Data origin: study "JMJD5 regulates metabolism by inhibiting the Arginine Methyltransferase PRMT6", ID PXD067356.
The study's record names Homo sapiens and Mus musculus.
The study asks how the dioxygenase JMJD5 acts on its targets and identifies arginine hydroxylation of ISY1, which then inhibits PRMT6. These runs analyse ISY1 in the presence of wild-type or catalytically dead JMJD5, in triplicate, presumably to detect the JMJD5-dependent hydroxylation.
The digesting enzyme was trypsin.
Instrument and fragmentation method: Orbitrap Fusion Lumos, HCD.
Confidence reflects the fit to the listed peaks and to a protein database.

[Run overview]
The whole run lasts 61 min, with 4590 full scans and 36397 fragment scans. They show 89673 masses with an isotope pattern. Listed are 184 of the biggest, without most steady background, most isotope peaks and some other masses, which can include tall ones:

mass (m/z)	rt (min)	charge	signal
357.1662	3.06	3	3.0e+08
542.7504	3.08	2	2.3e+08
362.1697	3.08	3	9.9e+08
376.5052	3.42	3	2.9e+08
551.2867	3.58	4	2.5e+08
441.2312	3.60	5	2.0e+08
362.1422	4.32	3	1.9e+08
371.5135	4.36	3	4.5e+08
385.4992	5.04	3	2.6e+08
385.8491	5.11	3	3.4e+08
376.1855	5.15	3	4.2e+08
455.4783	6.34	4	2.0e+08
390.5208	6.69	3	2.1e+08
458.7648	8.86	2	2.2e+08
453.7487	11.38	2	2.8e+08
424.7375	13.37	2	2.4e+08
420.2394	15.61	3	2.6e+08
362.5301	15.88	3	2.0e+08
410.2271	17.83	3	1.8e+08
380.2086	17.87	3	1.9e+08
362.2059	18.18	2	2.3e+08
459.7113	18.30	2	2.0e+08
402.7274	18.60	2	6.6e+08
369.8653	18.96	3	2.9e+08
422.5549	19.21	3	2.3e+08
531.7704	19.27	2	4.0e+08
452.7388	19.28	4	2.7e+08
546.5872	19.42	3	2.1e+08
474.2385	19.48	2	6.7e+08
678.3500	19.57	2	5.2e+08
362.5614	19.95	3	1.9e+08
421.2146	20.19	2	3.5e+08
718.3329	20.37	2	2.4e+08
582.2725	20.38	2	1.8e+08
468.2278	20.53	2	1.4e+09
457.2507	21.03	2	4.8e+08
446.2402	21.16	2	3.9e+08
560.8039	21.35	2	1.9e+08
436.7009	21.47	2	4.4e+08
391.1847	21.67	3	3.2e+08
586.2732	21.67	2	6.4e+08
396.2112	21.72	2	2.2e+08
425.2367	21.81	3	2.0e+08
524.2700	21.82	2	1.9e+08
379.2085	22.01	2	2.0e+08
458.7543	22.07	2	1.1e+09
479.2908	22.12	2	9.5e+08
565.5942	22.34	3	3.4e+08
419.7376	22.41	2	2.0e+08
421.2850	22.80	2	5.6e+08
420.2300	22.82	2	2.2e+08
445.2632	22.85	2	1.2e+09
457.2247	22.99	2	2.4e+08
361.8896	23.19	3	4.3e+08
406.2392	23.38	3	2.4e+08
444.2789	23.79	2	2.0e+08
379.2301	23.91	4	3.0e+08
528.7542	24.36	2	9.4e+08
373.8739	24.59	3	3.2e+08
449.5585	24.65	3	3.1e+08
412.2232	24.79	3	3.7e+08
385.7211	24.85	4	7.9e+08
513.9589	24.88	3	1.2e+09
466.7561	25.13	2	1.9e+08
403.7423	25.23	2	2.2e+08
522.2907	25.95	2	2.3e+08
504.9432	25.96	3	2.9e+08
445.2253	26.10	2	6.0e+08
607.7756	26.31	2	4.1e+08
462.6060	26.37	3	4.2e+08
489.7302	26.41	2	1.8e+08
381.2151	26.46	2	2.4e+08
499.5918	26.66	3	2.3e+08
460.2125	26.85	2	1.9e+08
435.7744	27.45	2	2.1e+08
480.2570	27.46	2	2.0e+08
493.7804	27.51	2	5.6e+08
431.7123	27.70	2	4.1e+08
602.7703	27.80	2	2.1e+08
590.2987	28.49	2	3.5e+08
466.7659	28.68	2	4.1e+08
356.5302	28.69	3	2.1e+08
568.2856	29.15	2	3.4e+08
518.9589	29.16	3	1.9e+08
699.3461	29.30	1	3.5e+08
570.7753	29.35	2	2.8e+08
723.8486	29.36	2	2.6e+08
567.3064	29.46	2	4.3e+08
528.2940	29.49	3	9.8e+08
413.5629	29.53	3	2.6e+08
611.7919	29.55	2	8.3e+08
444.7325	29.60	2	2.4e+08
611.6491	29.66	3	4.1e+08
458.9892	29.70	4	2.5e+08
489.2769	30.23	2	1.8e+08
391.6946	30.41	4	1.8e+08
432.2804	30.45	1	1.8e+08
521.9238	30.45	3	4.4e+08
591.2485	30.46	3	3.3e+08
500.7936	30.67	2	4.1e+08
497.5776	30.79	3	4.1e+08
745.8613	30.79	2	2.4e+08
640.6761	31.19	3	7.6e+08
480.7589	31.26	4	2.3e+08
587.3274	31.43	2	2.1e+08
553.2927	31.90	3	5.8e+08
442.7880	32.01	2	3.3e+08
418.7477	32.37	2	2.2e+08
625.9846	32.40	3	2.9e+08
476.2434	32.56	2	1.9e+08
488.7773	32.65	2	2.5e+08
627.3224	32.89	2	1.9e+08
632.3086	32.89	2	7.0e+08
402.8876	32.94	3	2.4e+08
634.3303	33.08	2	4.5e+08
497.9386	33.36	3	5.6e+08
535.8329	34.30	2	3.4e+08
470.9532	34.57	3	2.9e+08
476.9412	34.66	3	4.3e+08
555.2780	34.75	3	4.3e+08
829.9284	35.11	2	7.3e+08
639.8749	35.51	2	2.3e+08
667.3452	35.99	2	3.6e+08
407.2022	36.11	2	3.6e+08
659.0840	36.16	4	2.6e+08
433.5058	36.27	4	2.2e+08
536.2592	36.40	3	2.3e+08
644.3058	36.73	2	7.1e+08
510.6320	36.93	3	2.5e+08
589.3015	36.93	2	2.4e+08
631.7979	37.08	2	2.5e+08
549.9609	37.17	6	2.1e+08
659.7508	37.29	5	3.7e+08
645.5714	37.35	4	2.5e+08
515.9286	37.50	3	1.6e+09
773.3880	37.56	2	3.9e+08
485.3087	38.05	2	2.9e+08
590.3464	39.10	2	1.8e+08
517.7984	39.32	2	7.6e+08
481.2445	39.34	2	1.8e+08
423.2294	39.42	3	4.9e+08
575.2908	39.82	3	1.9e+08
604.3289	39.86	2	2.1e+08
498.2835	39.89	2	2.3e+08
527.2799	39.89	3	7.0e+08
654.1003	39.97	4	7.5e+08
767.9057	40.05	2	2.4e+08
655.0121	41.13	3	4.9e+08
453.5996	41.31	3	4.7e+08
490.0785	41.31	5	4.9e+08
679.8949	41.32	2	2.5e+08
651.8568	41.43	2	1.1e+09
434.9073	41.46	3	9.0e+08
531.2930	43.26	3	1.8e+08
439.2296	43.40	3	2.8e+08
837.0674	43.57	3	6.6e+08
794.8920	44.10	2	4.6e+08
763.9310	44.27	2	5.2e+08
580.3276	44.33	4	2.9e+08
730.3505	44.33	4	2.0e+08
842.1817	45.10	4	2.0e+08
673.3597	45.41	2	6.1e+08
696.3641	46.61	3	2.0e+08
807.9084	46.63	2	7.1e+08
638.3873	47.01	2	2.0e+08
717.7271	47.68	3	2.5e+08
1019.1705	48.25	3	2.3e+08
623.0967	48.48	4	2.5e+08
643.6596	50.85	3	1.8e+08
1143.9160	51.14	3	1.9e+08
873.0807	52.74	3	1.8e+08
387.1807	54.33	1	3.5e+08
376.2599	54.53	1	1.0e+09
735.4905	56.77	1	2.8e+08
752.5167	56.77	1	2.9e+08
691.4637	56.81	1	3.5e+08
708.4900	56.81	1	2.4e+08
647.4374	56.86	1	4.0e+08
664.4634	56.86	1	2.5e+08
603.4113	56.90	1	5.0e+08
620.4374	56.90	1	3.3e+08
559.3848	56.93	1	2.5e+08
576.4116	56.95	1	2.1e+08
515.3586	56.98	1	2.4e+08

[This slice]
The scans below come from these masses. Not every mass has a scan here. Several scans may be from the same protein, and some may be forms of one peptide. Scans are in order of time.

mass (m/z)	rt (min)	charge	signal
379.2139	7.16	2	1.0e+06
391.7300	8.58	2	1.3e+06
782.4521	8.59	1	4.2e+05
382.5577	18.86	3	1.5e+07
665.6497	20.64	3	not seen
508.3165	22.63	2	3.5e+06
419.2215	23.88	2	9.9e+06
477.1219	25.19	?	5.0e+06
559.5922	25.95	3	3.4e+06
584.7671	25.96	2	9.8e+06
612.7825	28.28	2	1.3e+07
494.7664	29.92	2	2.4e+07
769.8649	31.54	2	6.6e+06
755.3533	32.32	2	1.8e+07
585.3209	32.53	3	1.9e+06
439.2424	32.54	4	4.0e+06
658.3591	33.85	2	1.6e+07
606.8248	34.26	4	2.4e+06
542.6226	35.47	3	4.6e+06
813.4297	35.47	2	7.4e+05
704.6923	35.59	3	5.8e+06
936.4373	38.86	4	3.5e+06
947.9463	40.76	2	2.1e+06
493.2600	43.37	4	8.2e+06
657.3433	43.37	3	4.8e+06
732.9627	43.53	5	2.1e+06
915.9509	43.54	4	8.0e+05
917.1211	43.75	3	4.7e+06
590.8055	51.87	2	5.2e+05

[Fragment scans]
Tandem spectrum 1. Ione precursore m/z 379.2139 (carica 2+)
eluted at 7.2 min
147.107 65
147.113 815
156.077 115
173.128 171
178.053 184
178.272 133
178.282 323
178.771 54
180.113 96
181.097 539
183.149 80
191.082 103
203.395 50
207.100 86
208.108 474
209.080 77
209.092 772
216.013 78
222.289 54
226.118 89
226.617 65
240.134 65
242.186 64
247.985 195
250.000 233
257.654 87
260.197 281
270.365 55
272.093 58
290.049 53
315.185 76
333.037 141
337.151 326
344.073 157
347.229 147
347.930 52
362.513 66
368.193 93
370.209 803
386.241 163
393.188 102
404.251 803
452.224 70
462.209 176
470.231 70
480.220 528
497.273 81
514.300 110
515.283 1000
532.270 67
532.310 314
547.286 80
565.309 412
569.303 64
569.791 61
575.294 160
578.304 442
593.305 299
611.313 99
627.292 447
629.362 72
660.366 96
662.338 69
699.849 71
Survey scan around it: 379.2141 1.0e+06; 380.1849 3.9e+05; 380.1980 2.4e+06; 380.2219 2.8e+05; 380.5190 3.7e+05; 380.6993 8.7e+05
Candidate sequences: {"QPQGSLK": 0.95}
Source protein: 5'-3' DNA helicase ZGRF1 (ZGRF1, Q86YA3)
Assigned peaks:
ion	m/z
y5-17	515.283
y1	147.113
precursor-18^2	370.209
y4	404.251
b2-17	209.092
b5-18	480.220
b2-18	208.108
b3-17	337.151
y5	532.310
b6-18	593.305
y2	260.197
y4-18	386.241
y3	347.229
y5-18	514.300
b4-18	393.188
b6	611.313
b2	226.118
y5-18^2	257.654
y6^2	315.185
y6	629.362
y2-18	242.186

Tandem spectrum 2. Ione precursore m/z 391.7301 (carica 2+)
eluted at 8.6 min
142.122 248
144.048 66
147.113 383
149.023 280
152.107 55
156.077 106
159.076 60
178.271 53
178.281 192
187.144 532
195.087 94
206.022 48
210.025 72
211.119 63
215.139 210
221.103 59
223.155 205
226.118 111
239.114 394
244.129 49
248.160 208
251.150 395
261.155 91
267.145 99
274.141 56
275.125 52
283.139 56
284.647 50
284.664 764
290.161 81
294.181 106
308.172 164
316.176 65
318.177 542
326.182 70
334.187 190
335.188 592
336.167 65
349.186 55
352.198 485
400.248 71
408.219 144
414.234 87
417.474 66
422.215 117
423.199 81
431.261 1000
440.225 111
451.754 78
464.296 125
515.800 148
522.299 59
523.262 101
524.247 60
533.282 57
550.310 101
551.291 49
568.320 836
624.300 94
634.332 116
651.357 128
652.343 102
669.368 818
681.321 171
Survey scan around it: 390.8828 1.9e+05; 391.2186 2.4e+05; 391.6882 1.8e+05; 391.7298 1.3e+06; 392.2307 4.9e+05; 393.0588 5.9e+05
Candidate sequences: {"ITHLGNK": 0.99}
Source protein: 5'-3' DNA helicase ZGRF1 (ZGRF1, Q86YA3)
Assigned peaks:
ion	m/z
y4	431.261
y5	568.320
y6	669.368
y5^2	284.664
y6^2	335.188
y3	318.177
a2	187.144
b3	352.198
internal HL	251.150
internal TH	239.114
y1	147.113
b2	215.139
internal HL-28	223.155
b3-18	334.187
internal HLG	308.172
y6-18	651.357
internal HLGN	422.215
y6-17	652.343
y2	261.155
y4-17	414.234
y6-18^2	326.182
internal TH-28	211.119
internal TH-18	221.103
b5	522.299
y5-17	551.291
y2-17	244.129

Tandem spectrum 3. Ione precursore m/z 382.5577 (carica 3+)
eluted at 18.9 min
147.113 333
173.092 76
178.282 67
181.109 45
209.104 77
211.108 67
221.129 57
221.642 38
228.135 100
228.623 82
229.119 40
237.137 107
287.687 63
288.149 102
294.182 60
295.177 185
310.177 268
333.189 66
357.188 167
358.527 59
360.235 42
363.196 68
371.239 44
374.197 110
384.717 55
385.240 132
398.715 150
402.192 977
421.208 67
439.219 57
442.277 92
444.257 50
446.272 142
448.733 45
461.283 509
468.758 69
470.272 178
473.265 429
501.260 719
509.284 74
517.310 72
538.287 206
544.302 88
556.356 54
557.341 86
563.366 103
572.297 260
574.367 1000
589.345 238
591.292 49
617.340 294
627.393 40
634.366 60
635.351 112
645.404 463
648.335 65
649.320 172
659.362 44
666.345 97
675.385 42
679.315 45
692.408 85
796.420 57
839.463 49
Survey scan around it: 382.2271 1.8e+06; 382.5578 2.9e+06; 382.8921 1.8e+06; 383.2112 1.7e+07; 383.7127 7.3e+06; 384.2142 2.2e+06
Candidate sequences: {"RMNVALTRGK": 0.99}
Source protein: 5'-3' DNA helicase ZGRF1 (ZGRF1, Q86YA3)
Assigned peaks:
ion	m/z
y5	574.367
b3	402.192
b4	501.260
y4	461.283
y6	645.404
a4	473.265
y1	147.113
b5	572.297
a3	374.197
b2	288.149
internal ALTR	442.277
a5	544.302
y5-17	557.341
y5^2	287.687
b7-18^2	384.717
y5-18	556.356
y4-17	444.257
internal LTR	371.239
y3	360.235
y6-18	627.393

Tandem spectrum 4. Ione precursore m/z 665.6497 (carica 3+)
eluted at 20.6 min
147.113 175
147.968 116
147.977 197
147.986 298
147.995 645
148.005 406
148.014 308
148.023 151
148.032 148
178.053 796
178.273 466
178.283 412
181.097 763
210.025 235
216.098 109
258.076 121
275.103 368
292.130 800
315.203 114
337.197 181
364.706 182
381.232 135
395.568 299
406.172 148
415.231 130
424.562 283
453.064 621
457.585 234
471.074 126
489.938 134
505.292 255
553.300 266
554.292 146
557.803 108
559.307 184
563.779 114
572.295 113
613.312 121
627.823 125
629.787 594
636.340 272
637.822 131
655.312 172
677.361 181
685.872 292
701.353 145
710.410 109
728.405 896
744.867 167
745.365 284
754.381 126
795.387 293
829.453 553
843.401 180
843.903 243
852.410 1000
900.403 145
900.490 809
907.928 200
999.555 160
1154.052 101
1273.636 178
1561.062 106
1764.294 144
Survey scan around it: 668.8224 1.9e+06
Candidate sequences: {"YQNTSQC[Carbamidomethyl]NVATPNRVDK": 0.99}
Source protein: 5'-3' DNA helicase ZGRF1 (ZGRF1, Q86YA3)
Assigned peaks:
ion	m/z
y15^2	852.410
y6	728.405
y8	900.490
b2	292.130
y7	829.453
b2-17	275.103
y14^2	795.387
y13^2 isotope	745.365
y15-17^2	843.903
y16-17^2	907.928
y6^2	364.706
y15-18^2	843.401
y11	1273.636
y1	147.113
y13^2	744.867
y9	999.555
b3	406.172
y12^2	701.353
y7^2	415.231

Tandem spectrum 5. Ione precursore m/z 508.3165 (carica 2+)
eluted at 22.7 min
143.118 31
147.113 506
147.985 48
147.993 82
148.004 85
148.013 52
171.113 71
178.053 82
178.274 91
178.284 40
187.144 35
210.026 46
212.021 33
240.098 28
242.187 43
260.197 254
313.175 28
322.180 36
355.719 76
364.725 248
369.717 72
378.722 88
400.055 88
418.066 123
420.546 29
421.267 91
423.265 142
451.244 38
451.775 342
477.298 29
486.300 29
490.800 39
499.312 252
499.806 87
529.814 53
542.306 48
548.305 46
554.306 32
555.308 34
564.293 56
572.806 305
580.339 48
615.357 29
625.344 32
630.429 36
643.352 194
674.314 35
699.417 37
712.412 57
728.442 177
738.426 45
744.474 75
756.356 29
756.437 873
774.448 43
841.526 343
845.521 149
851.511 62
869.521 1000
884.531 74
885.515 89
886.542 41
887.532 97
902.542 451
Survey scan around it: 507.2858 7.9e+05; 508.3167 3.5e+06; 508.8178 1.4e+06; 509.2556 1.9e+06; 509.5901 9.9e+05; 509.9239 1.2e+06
Candidate sequences: {"LGTNRTLLK": 0.99}
Source protein: 5'-3' DNA helicase ZGRF1 (ZGRF1, Q86YA3)
Assigned peaks:
ion	m/z
b8	869.521
b7	756.437
y1	147.113
y8	902.542
a8	841.526
y8^2	451.775
y2	260.197
precursor-18^2	499.312
b6	643.352
a7	728.442
y7	845.521
y7^2	423.265
y8-17	885.515
b7^2	378.722
precursor-17^2	499.806
y6	744.474
y8-18	884.531
b7-18^2	369.717
b2	171.113
b8-18	851.511
b5	542.306
b7-18	738.426
y2-18	242.187
y5	630.429
b6^2	322.180
b6-18	625.344
a2	143.118
a6	615.357
b6-18^2	313.175

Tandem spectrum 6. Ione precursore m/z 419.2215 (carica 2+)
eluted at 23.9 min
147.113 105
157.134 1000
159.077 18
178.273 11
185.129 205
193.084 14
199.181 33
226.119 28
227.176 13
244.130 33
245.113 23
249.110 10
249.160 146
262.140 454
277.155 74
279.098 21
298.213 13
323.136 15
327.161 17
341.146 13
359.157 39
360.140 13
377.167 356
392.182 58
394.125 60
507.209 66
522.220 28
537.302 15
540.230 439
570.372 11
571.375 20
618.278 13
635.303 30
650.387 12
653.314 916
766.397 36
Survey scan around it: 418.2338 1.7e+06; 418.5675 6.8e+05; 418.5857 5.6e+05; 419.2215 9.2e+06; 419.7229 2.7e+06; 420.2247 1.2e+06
Candidate sequences: {"AILYDDK": 0.99}
Source protein: 5'-3' DNA helicase ZGRF1 (ZGRF1, Q86YA3)
Assigned peaks:
ion	m/z
a2	157.134
y5	653.314
y2	262.140
y4	540.230
y3	377.167
b2	185.129
internal LY-28	249.160
y1	147.113
internal LY	277.155
internal LYDD	507.209
internal YDD	394.125
internal LYD	392.182
y3-18	359.157
y6	766.397
y2-18	244.130
internal IL-28	199.181
y5-18	635.303
y4-18	522.220
y2-17	245.113
internal YD	279.098
y5^2	327.161
internal IL	227.176
y3-17	360.140
b3	298.213

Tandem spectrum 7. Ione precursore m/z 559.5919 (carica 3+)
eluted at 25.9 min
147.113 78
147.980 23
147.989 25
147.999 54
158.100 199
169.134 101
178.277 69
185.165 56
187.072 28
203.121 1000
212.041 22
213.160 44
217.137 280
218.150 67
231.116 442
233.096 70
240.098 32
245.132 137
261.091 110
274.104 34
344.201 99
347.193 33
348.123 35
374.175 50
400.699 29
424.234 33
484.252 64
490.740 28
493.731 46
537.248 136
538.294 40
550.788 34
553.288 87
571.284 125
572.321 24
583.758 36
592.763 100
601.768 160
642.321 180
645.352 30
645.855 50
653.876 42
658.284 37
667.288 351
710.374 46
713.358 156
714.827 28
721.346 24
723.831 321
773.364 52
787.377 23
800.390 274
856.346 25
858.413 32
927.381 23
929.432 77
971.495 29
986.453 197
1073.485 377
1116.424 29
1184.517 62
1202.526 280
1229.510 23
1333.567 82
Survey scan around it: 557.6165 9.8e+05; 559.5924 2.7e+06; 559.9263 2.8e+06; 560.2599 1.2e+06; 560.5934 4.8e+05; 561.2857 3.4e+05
Candidate sequences: {"MVIMESGESAASHEAK": 0.99}
Source protein: 5'-3' DNA helicase ZGRF1 (ZGRF1, Q86YA3)
Assigned peaks:
ion	m/z
a2	203.121
b2	231.116
y11	1073.485
y13^2	667.288
y14^2	723.831
y12	1202.526
internal IM-28	217.137
y8	800.390
y10	986.453
y6	642.321
y12^2	601.768
y7	713.358
internal IM	245.132
y11^2	537.248
y5	571.284
internal ME	261.091
y12-18^2	592.763
b3	344.201
y13	1333.567
y1	147.113
y9	929.432
internal ME-28	233.096
y2	218.150
y4	484.252
y12-18	1184.517
internal VI-28	185.165
y15^2	773.364
internal IME	374.175
y10^2	493.731
internal VI	213.160
y13-18^2	658.284
internal MES	348.123
internal ESG	274.104
y3	347.193
y8^2	400.699
internal GE	187.072
y14-18^2	714.827

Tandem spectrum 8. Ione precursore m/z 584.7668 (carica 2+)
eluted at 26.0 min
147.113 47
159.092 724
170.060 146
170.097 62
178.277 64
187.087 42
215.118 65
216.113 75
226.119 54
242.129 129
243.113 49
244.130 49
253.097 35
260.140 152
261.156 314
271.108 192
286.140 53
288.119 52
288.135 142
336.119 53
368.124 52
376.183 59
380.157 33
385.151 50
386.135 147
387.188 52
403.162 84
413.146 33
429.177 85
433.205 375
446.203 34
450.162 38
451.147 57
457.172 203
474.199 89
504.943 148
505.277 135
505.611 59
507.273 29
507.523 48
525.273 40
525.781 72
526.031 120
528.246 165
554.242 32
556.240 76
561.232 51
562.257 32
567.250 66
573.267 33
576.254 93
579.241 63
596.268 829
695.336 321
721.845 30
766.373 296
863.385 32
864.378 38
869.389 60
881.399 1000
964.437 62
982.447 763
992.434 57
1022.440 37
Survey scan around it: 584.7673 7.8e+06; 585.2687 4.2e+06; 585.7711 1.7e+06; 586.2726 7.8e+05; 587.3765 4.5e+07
Candidate sequences: {"WTDAVYGDNK": 0.99}
Source protein: 5'-3' DNA helicase ZGRF1 (ZGRF1, Q86YA3)
Assigned peaks:
ion	m/z
y8	881.399
y5	596.268
y9	982.447
immonium W	159.092
y4	433.205
y6	695.336
y2	261.156
y7	766.373
a2	260.140
b2	288.135
precursor-17^2	576.254
b4	474.199
b3	403.162
y5-17	579.241
y9-18	964.437
y3	376.183
internal DAV	286.140
internal YGD	336.119
internal TDAV	387.188
internal TDA	288.119
b3-18	385.151
y2-17	244.130
y1	147.113
internal YGDN	450.162
y8-17	864.378
a4	446.203
b5	573.267
y8-18	863.385

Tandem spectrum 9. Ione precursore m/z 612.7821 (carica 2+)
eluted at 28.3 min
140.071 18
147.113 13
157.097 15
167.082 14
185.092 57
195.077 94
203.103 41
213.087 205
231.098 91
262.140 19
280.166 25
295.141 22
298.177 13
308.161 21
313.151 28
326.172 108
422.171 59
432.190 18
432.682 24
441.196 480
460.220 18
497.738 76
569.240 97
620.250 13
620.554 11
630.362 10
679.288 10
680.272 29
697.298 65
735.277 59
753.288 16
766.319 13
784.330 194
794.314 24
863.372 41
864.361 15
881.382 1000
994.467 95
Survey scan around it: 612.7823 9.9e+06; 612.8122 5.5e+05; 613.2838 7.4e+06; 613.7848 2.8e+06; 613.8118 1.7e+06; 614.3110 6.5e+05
Candidate sequences: {"ETLPSQFC[Carbamidomethyl]DK": 0.99}
Source protein: 5'-3' DNA helicase ZGRF1 (ZGRF1, Q86YA3)
Assigned peaks:
ion	m/z
y7	881.382
y7^2	441.196
b2-18	213.087
y6	784.330
b3-18	326.172
y4	569.240
y8	994.467
b2	231.098
y8^2	497.738
y5	697.298
internal PSQFC[Carbamidomethyl]D	735.277
y3	422.171
internal PS	185.092
a2	203.103
y7-18	863.372
y5-17	680.272
internal PSQ	313.151
internal LPS-18	280.166
y7-17^2	432.682
internal PSQ-18	295.141
y2	262.140
internal PSQF	460.220
y7-18^2	432.190
internal PS-28	157.097
y7-17	864.361
internal PS-18	167.082
internal PSQFC[Carbamidomethyl]	620.250
y1	147.113
y6-18	766.319
internal LPS	298.177
y5-18	679.288

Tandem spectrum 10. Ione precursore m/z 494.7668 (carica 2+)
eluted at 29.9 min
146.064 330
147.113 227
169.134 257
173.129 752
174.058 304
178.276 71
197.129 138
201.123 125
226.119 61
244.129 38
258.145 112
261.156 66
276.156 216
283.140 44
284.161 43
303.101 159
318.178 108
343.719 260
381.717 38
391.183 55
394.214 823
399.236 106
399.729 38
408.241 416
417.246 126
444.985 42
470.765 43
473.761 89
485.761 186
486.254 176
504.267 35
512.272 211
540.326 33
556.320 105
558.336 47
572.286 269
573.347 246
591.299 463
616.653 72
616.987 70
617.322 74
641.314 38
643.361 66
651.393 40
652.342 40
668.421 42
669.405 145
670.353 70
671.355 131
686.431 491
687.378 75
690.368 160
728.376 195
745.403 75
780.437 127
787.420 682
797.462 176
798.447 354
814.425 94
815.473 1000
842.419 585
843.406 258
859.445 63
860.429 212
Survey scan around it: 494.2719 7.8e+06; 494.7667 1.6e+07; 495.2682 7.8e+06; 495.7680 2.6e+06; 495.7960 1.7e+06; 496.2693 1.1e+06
Candidate sequences: {"[Acetyl]-MELRVGNK": 0.99}
Source protein: Casein kinase I isoform epsilon (CSNK1E, P49674)
Assigned peaks:
ion	m/z
y7	815.473
b7	842.419
y6	686.431
y7^2	408.241
y7-17	798.447
a1	146.064
b1	174.058
b4	572.286
y6^2	343.719
y5	573.347
y1	147.113
b6	728.376
precursor-18^2	485.761
y7-18	797.462
precursor-17^2	486.254
b2	303.101
y6-17	669.405
b5	671.355
y4	417.246
y3	318.178
y7-18^2	399.236
y5-17	556.320
a7	814.425
y2	261.156
a5	643.361
y2-17	244.129
y7-17^2	399.729
Another precursor seems to contribute: SIPVSLDEK [z=2] - b2 201.123, y2 276.156, y3 391.183, y4 504.267, y5 591.299, y6 690.368, y7 787.420

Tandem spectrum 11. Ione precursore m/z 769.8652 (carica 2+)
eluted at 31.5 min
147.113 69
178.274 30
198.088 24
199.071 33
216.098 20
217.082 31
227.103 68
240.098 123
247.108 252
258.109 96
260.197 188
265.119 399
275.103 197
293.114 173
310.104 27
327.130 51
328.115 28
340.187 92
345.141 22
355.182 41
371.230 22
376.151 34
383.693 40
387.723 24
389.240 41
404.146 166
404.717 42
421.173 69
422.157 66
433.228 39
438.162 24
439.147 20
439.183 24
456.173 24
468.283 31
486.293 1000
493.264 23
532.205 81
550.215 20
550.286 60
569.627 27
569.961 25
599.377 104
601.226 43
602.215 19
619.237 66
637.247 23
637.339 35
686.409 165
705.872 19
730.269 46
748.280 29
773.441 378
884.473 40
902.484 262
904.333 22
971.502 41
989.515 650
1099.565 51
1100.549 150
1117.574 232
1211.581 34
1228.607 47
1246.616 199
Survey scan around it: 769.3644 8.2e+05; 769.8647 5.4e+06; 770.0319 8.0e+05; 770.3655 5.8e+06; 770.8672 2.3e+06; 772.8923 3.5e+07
Candidate sequences: {"EYEQSESSLPELK": 0.99}
Source protein: 5'-3' DNA helicase ZGRF1 (ZGRF1, Q86YA3)
Assigned peaks:
ion	m/z
y4	486.293
y9	989.515
a2	265.119
y7	773.441
y8	902.484
y10	1117.574
y11	1246.616
b2-18	275.103
y2	260.197
b2	293.114
b3-18	404.146
y6	686.409
y10-17	1100.549
internal EQ-18	240.098
y5	599.377
internal EQ	258.109
internal LPE	340.187
b4-18	532.205
internal YEQ	421.173
y1	147.113
internal PE	227.103
b5-18	619.237
b3	422.157
y10-18^2	550.286
internal EQS-18	327.130
y10-18	1099.565
y11-18	1228.607
y9-18	971.502
y3	389.240
y8-18	884.473
internal SE-18	199.071
y4-18	468.283
internal SE	217.082
b6-18	748.280
internal QS-18	198.088
b5	637.247
internal EQS	345.141
y3-18	371.230
internal QS	216.098
b4	550.215

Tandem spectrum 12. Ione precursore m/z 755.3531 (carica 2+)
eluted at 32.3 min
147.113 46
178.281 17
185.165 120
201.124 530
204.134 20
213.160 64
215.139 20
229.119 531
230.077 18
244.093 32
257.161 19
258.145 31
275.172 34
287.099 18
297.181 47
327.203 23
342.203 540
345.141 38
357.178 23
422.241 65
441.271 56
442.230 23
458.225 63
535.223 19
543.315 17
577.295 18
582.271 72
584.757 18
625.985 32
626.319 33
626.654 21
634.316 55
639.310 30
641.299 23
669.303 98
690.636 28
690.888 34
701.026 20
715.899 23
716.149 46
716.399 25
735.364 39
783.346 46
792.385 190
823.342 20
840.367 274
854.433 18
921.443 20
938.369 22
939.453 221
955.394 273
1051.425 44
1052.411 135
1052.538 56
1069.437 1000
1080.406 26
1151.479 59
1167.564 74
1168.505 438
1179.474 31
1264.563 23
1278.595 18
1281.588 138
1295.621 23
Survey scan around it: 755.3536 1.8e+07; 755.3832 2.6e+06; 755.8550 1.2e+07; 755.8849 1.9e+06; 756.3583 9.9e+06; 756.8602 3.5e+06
Candidate sequences: {"DILVNDGNSC[Carbamidomethyl]FQK": 0.99}
Source protein: 5'-3' DNA helicase ZGRF1 (ZGRF1, Q86YA3)
Assigned peaks:
ion	m/z
y9	1069.437
b3	342.203
b2	229.119
a2	201.124
y10	1168.505
y7	840.367
y8	955.394
y11	1281.588
y9-17	1052.411
internal LV-28	185.165
y5	669.303
y4	582.271
y3	422.241
internal LV	213.160
y10-17	1151.479
b4	441.271
y6	783.346
y1	147.113
y9-18	1051.425
y2	275.172
y2-17	258.145
y11^2	641.299
internal LVND	442.230
y11-17	1264.563
internal LVN	327.203
y8-17	938.369
y7-17	823.342
y9^2	535.223
y2-18	257.161
internal NDG	287.099
internal ND	230.077
y10^2	584.757

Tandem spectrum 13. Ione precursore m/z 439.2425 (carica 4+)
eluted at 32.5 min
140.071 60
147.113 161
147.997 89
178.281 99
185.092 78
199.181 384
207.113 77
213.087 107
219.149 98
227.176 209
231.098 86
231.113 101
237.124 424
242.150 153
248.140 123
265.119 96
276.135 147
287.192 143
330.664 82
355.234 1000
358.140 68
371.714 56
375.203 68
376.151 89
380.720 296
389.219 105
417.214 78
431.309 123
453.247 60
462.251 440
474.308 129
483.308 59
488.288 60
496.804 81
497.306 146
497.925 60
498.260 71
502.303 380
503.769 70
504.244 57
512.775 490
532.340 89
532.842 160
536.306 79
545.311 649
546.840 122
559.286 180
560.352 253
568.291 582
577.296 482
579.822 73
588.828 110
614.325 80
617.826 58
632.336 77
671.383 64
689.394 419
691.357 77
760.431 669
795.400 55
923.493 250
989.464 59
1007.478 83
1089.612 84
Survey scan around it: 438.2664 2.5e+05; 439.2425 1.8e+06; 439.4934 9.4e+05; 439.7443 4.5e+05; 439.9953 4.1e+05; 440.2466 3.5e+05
Candidate sequences: {"IIQFVETYAEERKK": 0.99}
Source protein: 5'-3' DNA helicase ZGRF1 (ZGRF1, Q86YA3)
Assigned peaks:
ion	m/z
b3	355.234
y6	760.431
y9-18^2	568.291
y8^2	512.775
y9^2	577.296
y7^2	462.251
internal TY-28	237.124
y5	689.394
a2	199.181
b4	502.303
y6^2	380.720
y4	560.352
y7	923.493
b2	227.176
y1	147.113
internal IQ	242.150
internal QF	276.135
a4	474.308
y3	431.309
internal QF-28	248.140
internal ET-18	213.087
internal IQF	389.219
internal TY	265.119
internal ET	231.098
y11-18^2	691.357
y8-18^2	503.769
internal QFV	375.203
y5-18	671.383
y7-18^2	453.247
internal IQFV	488.288
y10-18^2	617.826
internal QFVE	504.244
y6-18^2	371.714

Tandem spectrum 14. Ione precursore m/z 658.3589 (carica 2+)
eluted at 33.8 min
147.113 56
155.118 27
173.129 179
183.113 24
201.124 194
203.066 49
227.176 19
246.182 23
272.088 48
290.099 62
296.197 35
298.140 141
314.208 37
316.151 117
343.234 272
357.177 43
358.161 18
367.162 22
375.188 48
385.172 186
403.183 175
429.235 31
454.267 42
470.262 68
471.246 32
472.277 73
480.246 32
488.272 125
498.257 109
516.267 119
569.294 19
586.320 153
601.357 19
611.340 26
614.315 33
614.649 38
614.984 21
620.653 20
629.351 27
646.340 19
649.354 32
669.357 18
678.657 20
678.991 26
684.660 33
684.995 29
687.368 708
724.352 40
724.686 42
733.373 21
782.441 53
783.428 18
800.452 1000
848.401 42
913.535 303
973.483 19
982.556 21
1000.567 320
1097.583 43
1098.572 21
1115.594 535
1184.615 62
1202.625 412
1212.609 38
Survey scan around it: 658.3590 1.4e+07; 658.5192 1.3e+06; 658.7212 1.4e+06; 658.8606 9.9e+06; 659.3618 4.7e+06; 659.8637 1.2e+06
Candidate sequences: {"LSDSLLTNEPVK": 0.99}
Source protein: 5'-3' DNA helicase ZGRF1 (ZGRF1, Q86YA3)
Assigned peaks:
ion	m/z
y7	800.452
y6	687.368
y10	1115.594
y11	1202.625
y9	1000.567
y8	913.535
y3	343.234
b2	201.124
b4-18	385.172
a2	173.129
b4	403.183
y5	586.320
b3-18	298.140
a5	488.272
b5	516.267
b3	316.151
b5-18	498.257
y4	472.277
internal SDS	290.099
y11-18	1184.615
y1	147.113
y7-18	782.441
internal SD	203.066
internal SDS-18	272.088
a4	375.188
y10-18	1097.583
y4-18	454.267
internal SLL	314.208
internal SLL-18	296.197
precursor-18^2	649.354
internal DSLL	429.235
b6	629.351
b6-18	611.340
b2-18	183.113
y2	246.182
y9-18	982.556
y10-17	1098.572
a6	601.357
internal LL	227.176
y5-17	569.294
b9	973.483
y6-18	669.357
y7-17	783.428

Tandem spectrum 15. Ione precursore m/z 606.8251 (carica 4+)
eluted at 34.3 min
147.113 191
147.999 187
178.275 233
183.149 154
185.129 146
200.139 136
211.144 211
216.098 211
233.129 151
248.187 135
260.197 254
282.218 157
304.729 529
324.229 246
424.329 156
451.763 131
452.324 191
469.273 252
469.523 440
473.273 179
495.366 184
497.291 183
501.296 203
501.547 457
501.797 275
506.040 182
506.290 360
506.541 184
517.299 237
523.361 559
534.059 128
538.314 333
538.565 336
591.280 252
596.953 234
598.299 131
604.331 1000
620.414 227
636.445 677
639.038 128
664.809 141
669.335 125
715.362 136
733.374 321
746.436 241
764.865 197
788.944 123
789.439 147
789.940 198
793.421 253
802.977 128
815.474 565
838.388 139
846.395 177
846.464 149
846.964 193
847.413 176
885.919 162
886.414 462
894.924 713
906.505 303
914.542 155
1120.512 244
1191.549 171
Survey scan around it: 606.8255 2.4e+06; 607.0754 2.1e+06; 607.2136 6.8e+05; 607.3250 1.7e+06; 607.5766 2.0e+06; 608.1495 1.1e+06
Candidate sequences: {"IAKPILPYSLHAGSENESEQLK": 0.99}
Source protein: 5'-3' DNA helicase ZGRF1 (ZGRF1, Q86YA3)
Assigned peaks:
ion	m/z
y5	604.331
y16^2	894.924
b6	636.445
b5	523.361
y16-17^2	886.414
y6	733.374
y2	260.197
internal PIL	324.229
y10	1120.512
y4	517.299
y16^3	596.953
internal PI	211.144
b15^2 isotope	789.940
y14^2	764.865
b16^2 isotope	846.964
internal KPIL	452.324
y1	147.113
a5	495.366
y15^2	846.395
y7	847.413
y11	1191.549
y16-18^2	885.919
internal PI-28	183.149
b16^2	846.464
b15^2	789.439
b2	185.129
y12^2	664.809
y6-18	715.362
internal AK	200.139
internal PYSLH	598.299
internal PYSLHA	669.335
Another precursor seems to contribute: SQIHDIVLVGGSTRIPK [z=3] - b2 216.098, b7 793.421, y8 815.474, b8 906.505, y9 914.542

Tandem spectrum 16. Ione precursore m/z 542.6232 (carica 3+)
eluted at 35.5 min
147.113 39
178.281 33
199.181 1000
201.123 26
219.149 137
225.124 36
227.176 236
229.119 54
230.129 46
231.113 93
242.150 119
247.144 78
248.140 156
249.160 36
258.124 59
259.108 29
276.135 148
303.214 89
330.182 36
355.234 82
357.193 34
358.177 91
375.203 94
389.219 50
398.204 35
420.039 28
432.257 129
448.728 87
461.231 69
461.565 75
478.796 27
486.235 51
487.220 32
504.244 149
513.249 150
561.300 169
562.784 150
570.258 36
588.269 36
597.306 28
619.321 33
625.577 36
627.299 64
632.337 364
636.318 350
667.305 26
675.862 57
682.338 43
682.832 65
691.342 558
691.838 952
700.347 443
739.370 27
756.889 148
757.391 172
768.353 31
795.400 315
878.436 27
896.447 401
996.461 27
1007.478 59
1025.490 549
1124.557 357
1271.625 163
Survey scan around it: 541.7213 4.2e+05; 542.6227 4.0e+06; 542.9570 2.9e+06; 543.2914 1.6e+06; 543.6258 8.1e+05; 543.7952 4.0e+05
Relative to scan 13, this peptide measures about 128.09 Da lighter. The peaks in common include scan 13's b2, b3 and y1. Shifted by that mass: scan 13's y3 to 303.214 (y2 here), y4 to 432.257 (y3 here), y5 to 561.300 (y4 here), y6 to 632.337 (y5 here), y7 to 795.400 (y6 here).
Candidate sequences: {"IIQFVETYAEERK": 0.99}
Source protein: 5'-3' DNA helicase ZGRF1 (ZGRF1, Q86YA3)
Assigned peaks:
ion	m/z
a2	199.181
y11-17^2	691.838
y11-18^2	691.342
y8	1025.490
y11^2	700.347
y7	896.447
y5	632.337
y9	1124.557
y10^2	636.318
y6	795.400
b2	227.176
y12^2 isotope	757.391
y4	561.300
y10	1271.625
internal QF-28	248.140
y9^2	562.784
y8^2	513.249
y8-18^2	504.244
y12^2	756.889
internal QF	276.135
internal FV-28	219.149
y3	432.257
internal IQ	242.150
internal QFV	375.203
y2	303.214
y7^2	448.728
b3	355.234
internal FV	247.144
y8-18	1007.478
internal VE	229.119
internal AEER	486.235
internal IQF	389.219
y1	147.113
y6^2	398.204
y7-18	878.436
internal VE-28	201.123

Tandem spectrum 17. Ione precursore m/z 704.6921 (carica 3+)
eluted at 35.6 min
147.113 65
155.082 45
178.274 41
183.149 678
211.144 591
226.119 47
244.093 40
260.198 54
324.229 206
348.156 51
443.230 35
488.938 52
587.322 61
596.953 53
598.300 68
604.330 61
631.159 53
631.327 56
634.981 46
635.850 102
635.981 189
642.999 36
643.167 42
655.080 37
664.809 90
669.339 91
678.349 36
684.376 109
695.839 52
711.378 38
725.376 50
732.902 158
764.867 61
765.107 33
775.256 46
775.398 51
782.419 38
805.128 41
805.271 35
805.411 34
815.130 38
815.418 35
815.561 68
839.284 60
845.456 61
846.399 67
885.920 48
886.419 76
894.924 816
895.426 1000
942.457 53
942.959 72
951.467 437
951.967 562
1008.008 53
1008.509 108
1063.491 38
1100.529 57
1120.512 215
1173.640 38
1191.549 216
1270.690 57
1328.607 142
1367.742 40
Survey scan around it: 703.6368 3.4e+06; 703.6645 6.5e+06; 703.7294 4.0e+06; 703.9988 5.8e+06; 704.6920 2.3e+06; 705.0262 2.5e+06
Compared with scan 15, this peptide measures about 312.22 Da lighter. Recurring here: scan 15's y5, y10, y11, y12^2, y14^2, y15^2, y16^2 and y16^3. Moved by the same mass: that scan's b5 to 211.144 (b2 here), b6 to 324.229 (b3 here).
Candidate sequences: {"PILPYSLHAGSENESEQLK": 0.99}
Source protein: 5'-3' DNA helicase ZGRF1 (ZGRF1, Q86YA3)
Assigned peaks:
ion	m/z
y16^2 isotope	895.426
y16^2	894.924
a2	183.149
b2	211.144
y17^2 isotope	951.967
y17^2	951.467
y11	1191.549
y10	1120.512
b3	324.229
y12	1328.607
y18^2 isotope	1008.509
internal PYSLHA	669.339
y12^2	664.809
y16-17^2	886.419
y17-17^2	942.959
internal PYSLH	598.300
y15^2	846.399
y1	147.113
y14^2	764.867
y5	604.330
y2	260.198
y17-18^2	942.457
y16^3	596.953
y18^2	1008.008
internal PYS	348.156
y16-18^2	885.920
internal EN	244.093
y9	1063.491

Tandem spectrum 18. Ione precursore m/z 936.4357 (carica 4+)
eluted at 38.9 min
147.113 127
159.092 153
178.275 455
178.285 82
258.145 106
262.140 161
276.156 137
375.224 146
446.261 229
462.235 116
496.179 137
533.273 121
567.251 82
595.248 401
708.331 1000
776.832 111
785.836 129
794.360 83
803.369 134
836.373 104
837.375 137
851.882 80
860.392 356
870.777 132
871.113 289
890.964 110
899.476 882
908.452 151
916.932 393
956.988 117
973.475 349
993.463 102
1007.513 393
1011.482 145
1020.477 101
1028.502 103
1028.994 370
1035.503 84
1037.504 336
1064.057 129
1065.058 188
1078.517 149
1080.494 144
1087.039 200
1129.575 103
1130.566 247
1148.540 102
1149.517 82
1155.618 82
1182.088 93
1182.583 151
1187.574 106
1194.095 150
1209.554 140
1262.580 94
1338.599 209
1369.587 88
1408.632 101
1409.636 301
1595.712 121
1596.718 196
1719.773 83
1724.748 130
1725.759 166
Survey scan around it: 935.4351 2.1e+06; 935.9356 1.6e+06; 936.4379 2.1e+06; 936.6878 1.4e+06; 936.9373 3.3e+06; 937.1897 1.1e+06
Candidate sequences: {"NDEHVLPSTSSSDNSVQLLNTNQNHYEC[Carbamidomethyl]IALDK": 0.99}
Source protein: 5'-3' DNA helicase ZGRF1 (ZGRF1, Q86YA3)
Assigned peaks:
ion	m/z
b6	708.331
b5	595.248
y15^2	916.932
y17-17^2	1028.994
y14^2	860.392
y16^2	973.475
y17^2	1037.504
y4	446.261
y18^2	1087.039
y2	262.140
y18-17^2	1078.517
y3	375.224
y8	1011.482
b10	1080.494
b4	496.179
y13^2	803.369
b15^2	785.836
y1	147.113
b15-18^2	776.832
y20^2	1187.574
y17-18^2	1028.502
b9	993.463
y9	1148.540
y10	1262.580
b13	1369.587
y14	1719.773
y13-18^2	794.360
a5	567.251
b11-18	1149.517
y14-17^2	851.882

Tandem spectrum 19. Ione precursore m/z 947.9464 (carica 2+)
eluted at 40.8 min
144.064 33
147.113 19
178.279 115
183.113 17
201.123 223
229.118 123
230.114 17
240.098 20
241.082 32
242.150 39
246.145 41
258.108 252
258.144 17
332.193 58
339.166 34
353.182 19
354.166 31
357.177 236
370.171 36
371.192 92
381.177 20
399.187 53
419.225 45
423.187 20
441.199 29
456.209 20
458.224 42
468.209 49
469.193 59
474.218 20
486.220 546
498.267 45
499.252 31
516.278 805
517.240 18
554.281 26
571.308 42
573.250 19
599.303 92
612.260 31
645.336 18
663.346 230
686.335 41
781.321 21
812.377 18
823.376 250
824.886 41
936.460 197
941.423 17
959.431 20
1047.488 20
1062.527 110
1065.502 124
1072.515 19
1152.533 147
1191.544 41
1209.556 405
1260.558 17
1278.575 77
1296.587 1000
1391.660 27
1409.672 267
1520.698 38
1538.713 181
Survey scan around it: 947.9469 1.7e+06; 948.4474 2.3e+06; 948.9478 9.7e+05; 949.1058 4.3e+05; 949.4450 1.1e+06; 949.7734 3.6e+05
Candidate sequences: {"DLQEISGSELC[Carbamidomethyl]FPSGQK": 0.99}
Source protein: 5'-3' DNA helicase ZGRF1 (ZGRF1, Q86YA3)
Assigned peaks:
ion	m/z
y12	1296.587
y5	516.278
b4	486.220
y11	1209.556
y13	1409.672
internal QE	258.108
y7	823.376
b3	357.177
y6	663.346
a2	201.123
y8	936.460
y14	1538.713
y10	1152.533
y9	1065.502
b2	229.118
internal LQE	371.192
b5	599.303
y12-18	1278.575
b4-17	469.193
y3	332.193
b4-18	468.209
y4	419.225
y5-18	498.267
a5	571.308
a4	458.224
b6	686.335
y11-18	1191.544
y15-18^2	824.886
internal LQ	242.150
y14-18	1520.698
internal PSGQ	370.171
b3-18	339.166
y5-17	499.252
y13-18	1391.660
internal QE-18	240.098
y9-18	1047.488
b9	959.431
y1	147.113
b10	1072.515
internal LQE-18	353.182
b8-18	812.377
y6-18	645.336
internal QE-28	230.114
y2-17	258.144
b9-18	941.423

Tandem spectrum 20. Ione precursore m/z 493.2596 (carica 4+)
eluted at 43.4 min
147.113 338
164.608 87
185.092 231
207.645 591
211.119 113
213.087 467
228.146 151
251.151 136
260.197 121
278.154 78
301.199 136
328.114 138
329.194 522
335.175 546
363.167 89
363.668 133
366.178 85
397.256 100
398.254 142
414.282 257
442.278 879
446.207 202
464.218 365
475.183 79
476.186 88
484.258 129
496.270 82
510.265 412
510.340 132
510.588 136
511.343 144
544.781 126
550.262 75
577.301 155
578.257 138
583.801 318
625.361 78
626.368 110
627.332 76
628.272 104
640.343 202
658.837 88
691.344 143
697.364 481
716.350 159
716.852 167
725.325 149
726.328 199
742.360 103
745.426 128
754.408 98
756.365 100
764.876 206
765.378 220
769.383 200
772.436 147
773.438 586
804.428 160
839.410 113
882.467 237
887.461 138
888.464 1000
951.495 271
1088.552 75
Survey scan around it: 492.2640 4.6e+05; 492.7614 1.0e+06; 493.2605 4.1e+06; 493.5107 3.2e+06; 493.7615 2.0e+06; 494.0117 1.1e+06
Candidate sequences: {"ARTLPDDLHFLNLEGMK": 0.99}
Source protein: 5'-3' DNA helicase ZGRF1 (ZGRF1, Q86YA3)
Assigned peaks:
ion	m/z
b4	442.278
y3	335.175
b3	329.194
b12^2	697.364
internal PD	213.087
b9^2	510.265
y4	464.218
y1	147.113
b10^2	583.801
y8	951.495
a4	414.282
b8	882.467
internal PD-28	185.092
y13^2 isotope	765.378
y13^2	764.876
y4-18	446.207
b11^2	640.343
b7	769.383
y12^2 isotope	716.852
y7	804.428
y12^2	716.350
y5	577.301
b2	228.146
internal PDDLHF	725.325
y6	691.344
internal PDD	328.114
internal PDDLH	578.257
a3	301.199
internal LH	251.151
y9^2	544.781
b2-17	211.119
y13-17^2	756.365
y11^2	658.837
internal DLH	366.178
y2	278.154
y9	1088.552

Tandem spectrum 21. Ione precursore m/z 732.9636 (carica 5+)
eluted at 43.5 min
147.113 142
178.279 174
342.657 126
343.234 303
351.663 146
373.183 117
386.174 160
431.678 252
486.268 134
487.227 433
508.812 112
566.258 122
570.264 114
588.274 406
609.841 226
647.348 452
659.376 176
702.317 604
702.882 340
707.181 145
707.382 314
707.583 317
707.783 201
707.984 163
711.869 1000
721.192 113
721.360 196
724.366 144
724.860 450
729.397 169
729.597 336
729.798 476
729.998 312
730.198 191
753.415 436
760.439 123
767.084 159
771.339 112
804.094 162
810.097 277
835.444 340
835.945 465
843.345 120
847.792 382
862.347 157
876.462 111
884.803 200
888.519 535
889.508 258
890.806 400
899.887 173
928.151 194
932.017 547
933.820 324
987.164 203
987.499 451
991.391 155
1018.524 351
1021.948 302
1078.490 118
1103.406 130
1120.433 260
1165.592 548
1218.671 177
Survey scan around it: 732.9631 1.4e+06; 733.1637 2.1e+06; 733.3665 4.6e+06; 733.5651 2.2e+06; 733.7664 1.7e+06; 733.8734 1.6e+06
Candidate sequences: {"RSENTNC[Carbamidomethyl]EEIEGEHLPFLTSVSDKPTVTFPVK": 0.99}
Source protein: 5'-3' DNA helicase ZGRF1 (ZGRF1, Q86YA3)
Assigned peaks:
ion	m/z
b6	702.317
y17^2	932.017
y8	888.519
y26^3 isotope	987.499
y14^2	753.415
b4	487.227
b5	588.274
y24^3	890.806
y23^3	847.792
y25^3	933.820
y3	343.234
b17^2	1021.948
y22^3	810.097
b9	1120.433
b7^2	431.678
y11^2	609.841
y26^3	987.164
y11	1218.671
y12^2	659.376
b15^2	899.887
y21^3	767.084
b7	862.347
b8	991.391
b6^2	351.663
y1	147.113
b9-17	1103.406
b6-18^2	342.657
b14^2	843.345
b18^2	1078.490
b3	373.183
b5-18	570.264
y9^2	508.812

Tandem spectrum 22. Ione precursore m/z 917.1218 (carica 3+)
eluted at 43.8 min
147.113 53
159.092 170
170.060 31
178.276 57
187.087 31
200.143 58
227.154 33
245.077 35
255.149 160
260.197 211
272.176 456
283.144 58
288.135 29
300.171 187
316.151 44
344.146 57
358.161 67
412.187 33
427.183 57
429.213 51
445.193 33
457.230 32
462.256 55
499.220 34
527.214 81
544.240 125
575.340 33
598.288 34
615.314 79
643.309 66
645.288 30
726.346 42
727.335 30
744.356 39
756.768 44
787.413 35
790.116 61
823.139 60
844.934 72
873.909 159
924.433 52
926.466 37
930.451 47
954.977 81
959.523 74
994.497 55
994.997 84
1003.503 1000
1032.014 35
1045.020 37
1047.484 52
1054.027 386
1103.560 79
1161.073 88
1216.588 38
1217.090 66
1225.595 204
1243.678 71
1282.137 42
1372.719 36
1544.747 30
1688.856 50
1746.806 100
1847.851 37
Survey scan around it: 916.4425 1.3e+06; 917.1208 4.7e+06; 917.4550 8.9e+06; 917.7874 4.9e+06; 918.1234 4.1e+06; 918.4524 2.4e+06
Candidate sequences: {"WLEDVTPGYSTQEGARPGMVLSDIK": 0.99}
Source protein: 5'-3' DNA helicase ZGRF1 (ZGRF1, Q86YA3)
Assigned peaks:
ion	m/z
y19^2	1003.503
a2	272.176
y20^2	1054.027
y2	260.197
y23^2	1225.595
b2	300.171
immonium W	159.092
b4	544.240
y22^2	1161.073
y19-17^2	994.997
y18^2	954.977
y21^2	1103.560
a5	615.314
y9	959.523
y16^2	844.934
y12	1243.678
internal LED	358.161
y23-17^2	1217.090
b5	643.309
internal EDV	344.146
y19-18^2	994.497
y4	462.256
y1	147.113
b3	429.213
y16	1688.856
internal DVT	316.151
b6-18	726.346
y24^2	1282.137
b6	744.356
y23-18^2	1216.588
y17^2	926.466
y20-18^2	1045.020
y13	1372.719
internal ED	245.077
y5	575.340
internal EDVT	445.193
internal LEDV	457.230

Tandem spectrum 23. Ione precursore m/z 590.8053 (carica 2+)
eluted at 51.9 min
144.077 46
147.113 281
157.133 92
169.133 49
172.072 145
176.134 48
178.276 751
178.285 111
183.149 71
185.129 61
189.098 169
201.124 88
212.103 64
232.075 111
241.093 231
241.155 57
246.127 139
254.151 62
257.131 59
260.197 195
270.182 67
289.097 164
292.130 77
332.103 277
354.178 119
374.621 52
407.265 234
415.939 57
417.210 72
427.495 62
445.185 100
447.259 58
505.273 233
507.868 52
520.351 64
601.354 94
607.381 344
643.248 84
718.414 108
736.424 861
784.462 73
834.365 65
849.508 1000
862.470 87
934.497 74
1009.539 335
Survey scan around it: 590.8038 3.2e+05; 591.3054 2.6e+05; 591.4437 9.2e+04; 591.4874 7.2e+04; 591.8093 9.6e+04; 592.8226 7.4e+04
Candidate sequences: {"[Carbamyl]-GAC[Carbamidomethyl]LESLFLK": 0.85}
Source protein: 5'-3' DNA helicase ZGRF1 (ZGRF1, Q86YA3)
Assigned peaks:
ion	m/z
y7	849.508
y6	736.424
y5	607.381
y8	1009.539
y1	147.113
b3	332.103
y3	407.265
y8^2	505.273
y2	260.197
b2	172.072
internal AC[Carbamidomethyl]	232.075
y6-18	718.414
b4	445.185
internal SL	201.124
b6-18	643.248
y4	520.351
a2	144.077

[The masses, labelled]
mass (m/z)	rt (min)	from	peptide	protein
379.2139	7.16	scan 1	QPQGSLK	ZGRF1
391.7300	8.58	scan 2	ITHLGNK	ZGRF1
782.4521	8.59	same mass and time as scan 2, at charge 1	ITHLGNK	ZGRF1
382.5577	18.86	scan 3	RMNVALTRGK	ZGRF1
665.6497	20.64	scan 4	YQNTSQC[Carbamidomethyl]NVATPNRVDK	ZGRF1
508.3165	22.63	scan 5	LGTNRTLLK	ZGRF1
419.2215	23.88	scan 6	AILYDDK	ZGRF1
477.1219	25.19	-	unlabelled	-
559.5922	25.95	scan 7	MVIMESGESAASHEAK	ZGRF1
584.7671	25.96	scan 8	WTDAVYGDNK	ZGRF1
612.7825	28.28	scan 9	ETLPSQFC[Carbamidomethyl]DK	ZGRF1
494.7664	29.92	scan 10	[Acetyl]-MELRVGNK	CSNK1E
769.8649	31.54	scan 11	EYEQSESSLPELK	ZGRF1
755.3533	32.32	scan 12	DILVNDGNSC[Carbamidomethyl]FQK	ZGRF1
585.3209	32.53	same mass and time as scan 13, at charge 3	IIQFVETYAEERKK	ZGRF1
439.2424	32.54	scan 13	IIQFVETYAEERKK	ZGRF1
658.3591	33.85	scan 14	LSDSLLTNEPVK	ZGRF1
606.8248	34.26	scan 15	IAKPILPYSLHAGSENESEQLK	ZGRF1
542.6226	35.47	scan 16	IIQFVETYAEERK	ZGRF1
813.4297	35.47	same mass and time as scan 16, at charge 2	IIQFVETYAEERK	ZGRF1
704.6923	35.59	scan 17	PILPYSLHAGSENESEQLK	ZGRF1
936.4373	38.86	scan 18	NDEHVLPSTSSSDNSVQLLNTNQNHYEC[Carbamidomethyl]IALDK	ZGRF1
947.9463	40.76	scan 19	DLQEISGSELC[Carbamidomethyl]FPSGQK	ZGRF1
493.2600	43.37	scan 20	ARTLPDDLHFLNLEGMK	ZGRF1
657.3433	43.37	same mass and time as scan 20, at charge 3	ARTLPDDLHFLNLEGMK	ZGRF1
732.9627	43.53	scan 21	RSENTNC[Carbamidomethyl]EEIEGEHLPFLTSVSDKPTVTFPVK	ZGRF1
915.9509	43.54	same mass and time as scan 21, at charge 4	RSENTNC[Carbamidomethyl]EEIEGEHLPFLTSVSDKPTVTFPVK	ZGRF1
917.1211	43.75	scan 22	WLEDVTPGYSTQEGARPGMVLSDIK	ZGRF1
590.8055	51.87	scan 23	[Carbamyl]-GAC[Carbamidomethyl]LESLFLK	ZGRF1

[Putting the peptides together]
- Scans 1, 2, 3, 4, 5, 6, 7, 8, 9, 11, 12, 13, 14, 15, 16, 17, 18, 19, 20, 21, 22 and 23: 22 peptides of 5'-3' DNA helicase ZGRF1 (ZGRF1, Q86YA3). These scans cover residues 28-51, 129-144, 223-234, 282-288, 371-384, 471-483, 562-616, 650-659, 723-755, 1029-1045, 1149-1165, 1257-1273, 1387-1411, 1725-1746, 1773-1781 and 2022-2031 of its 2104 residues.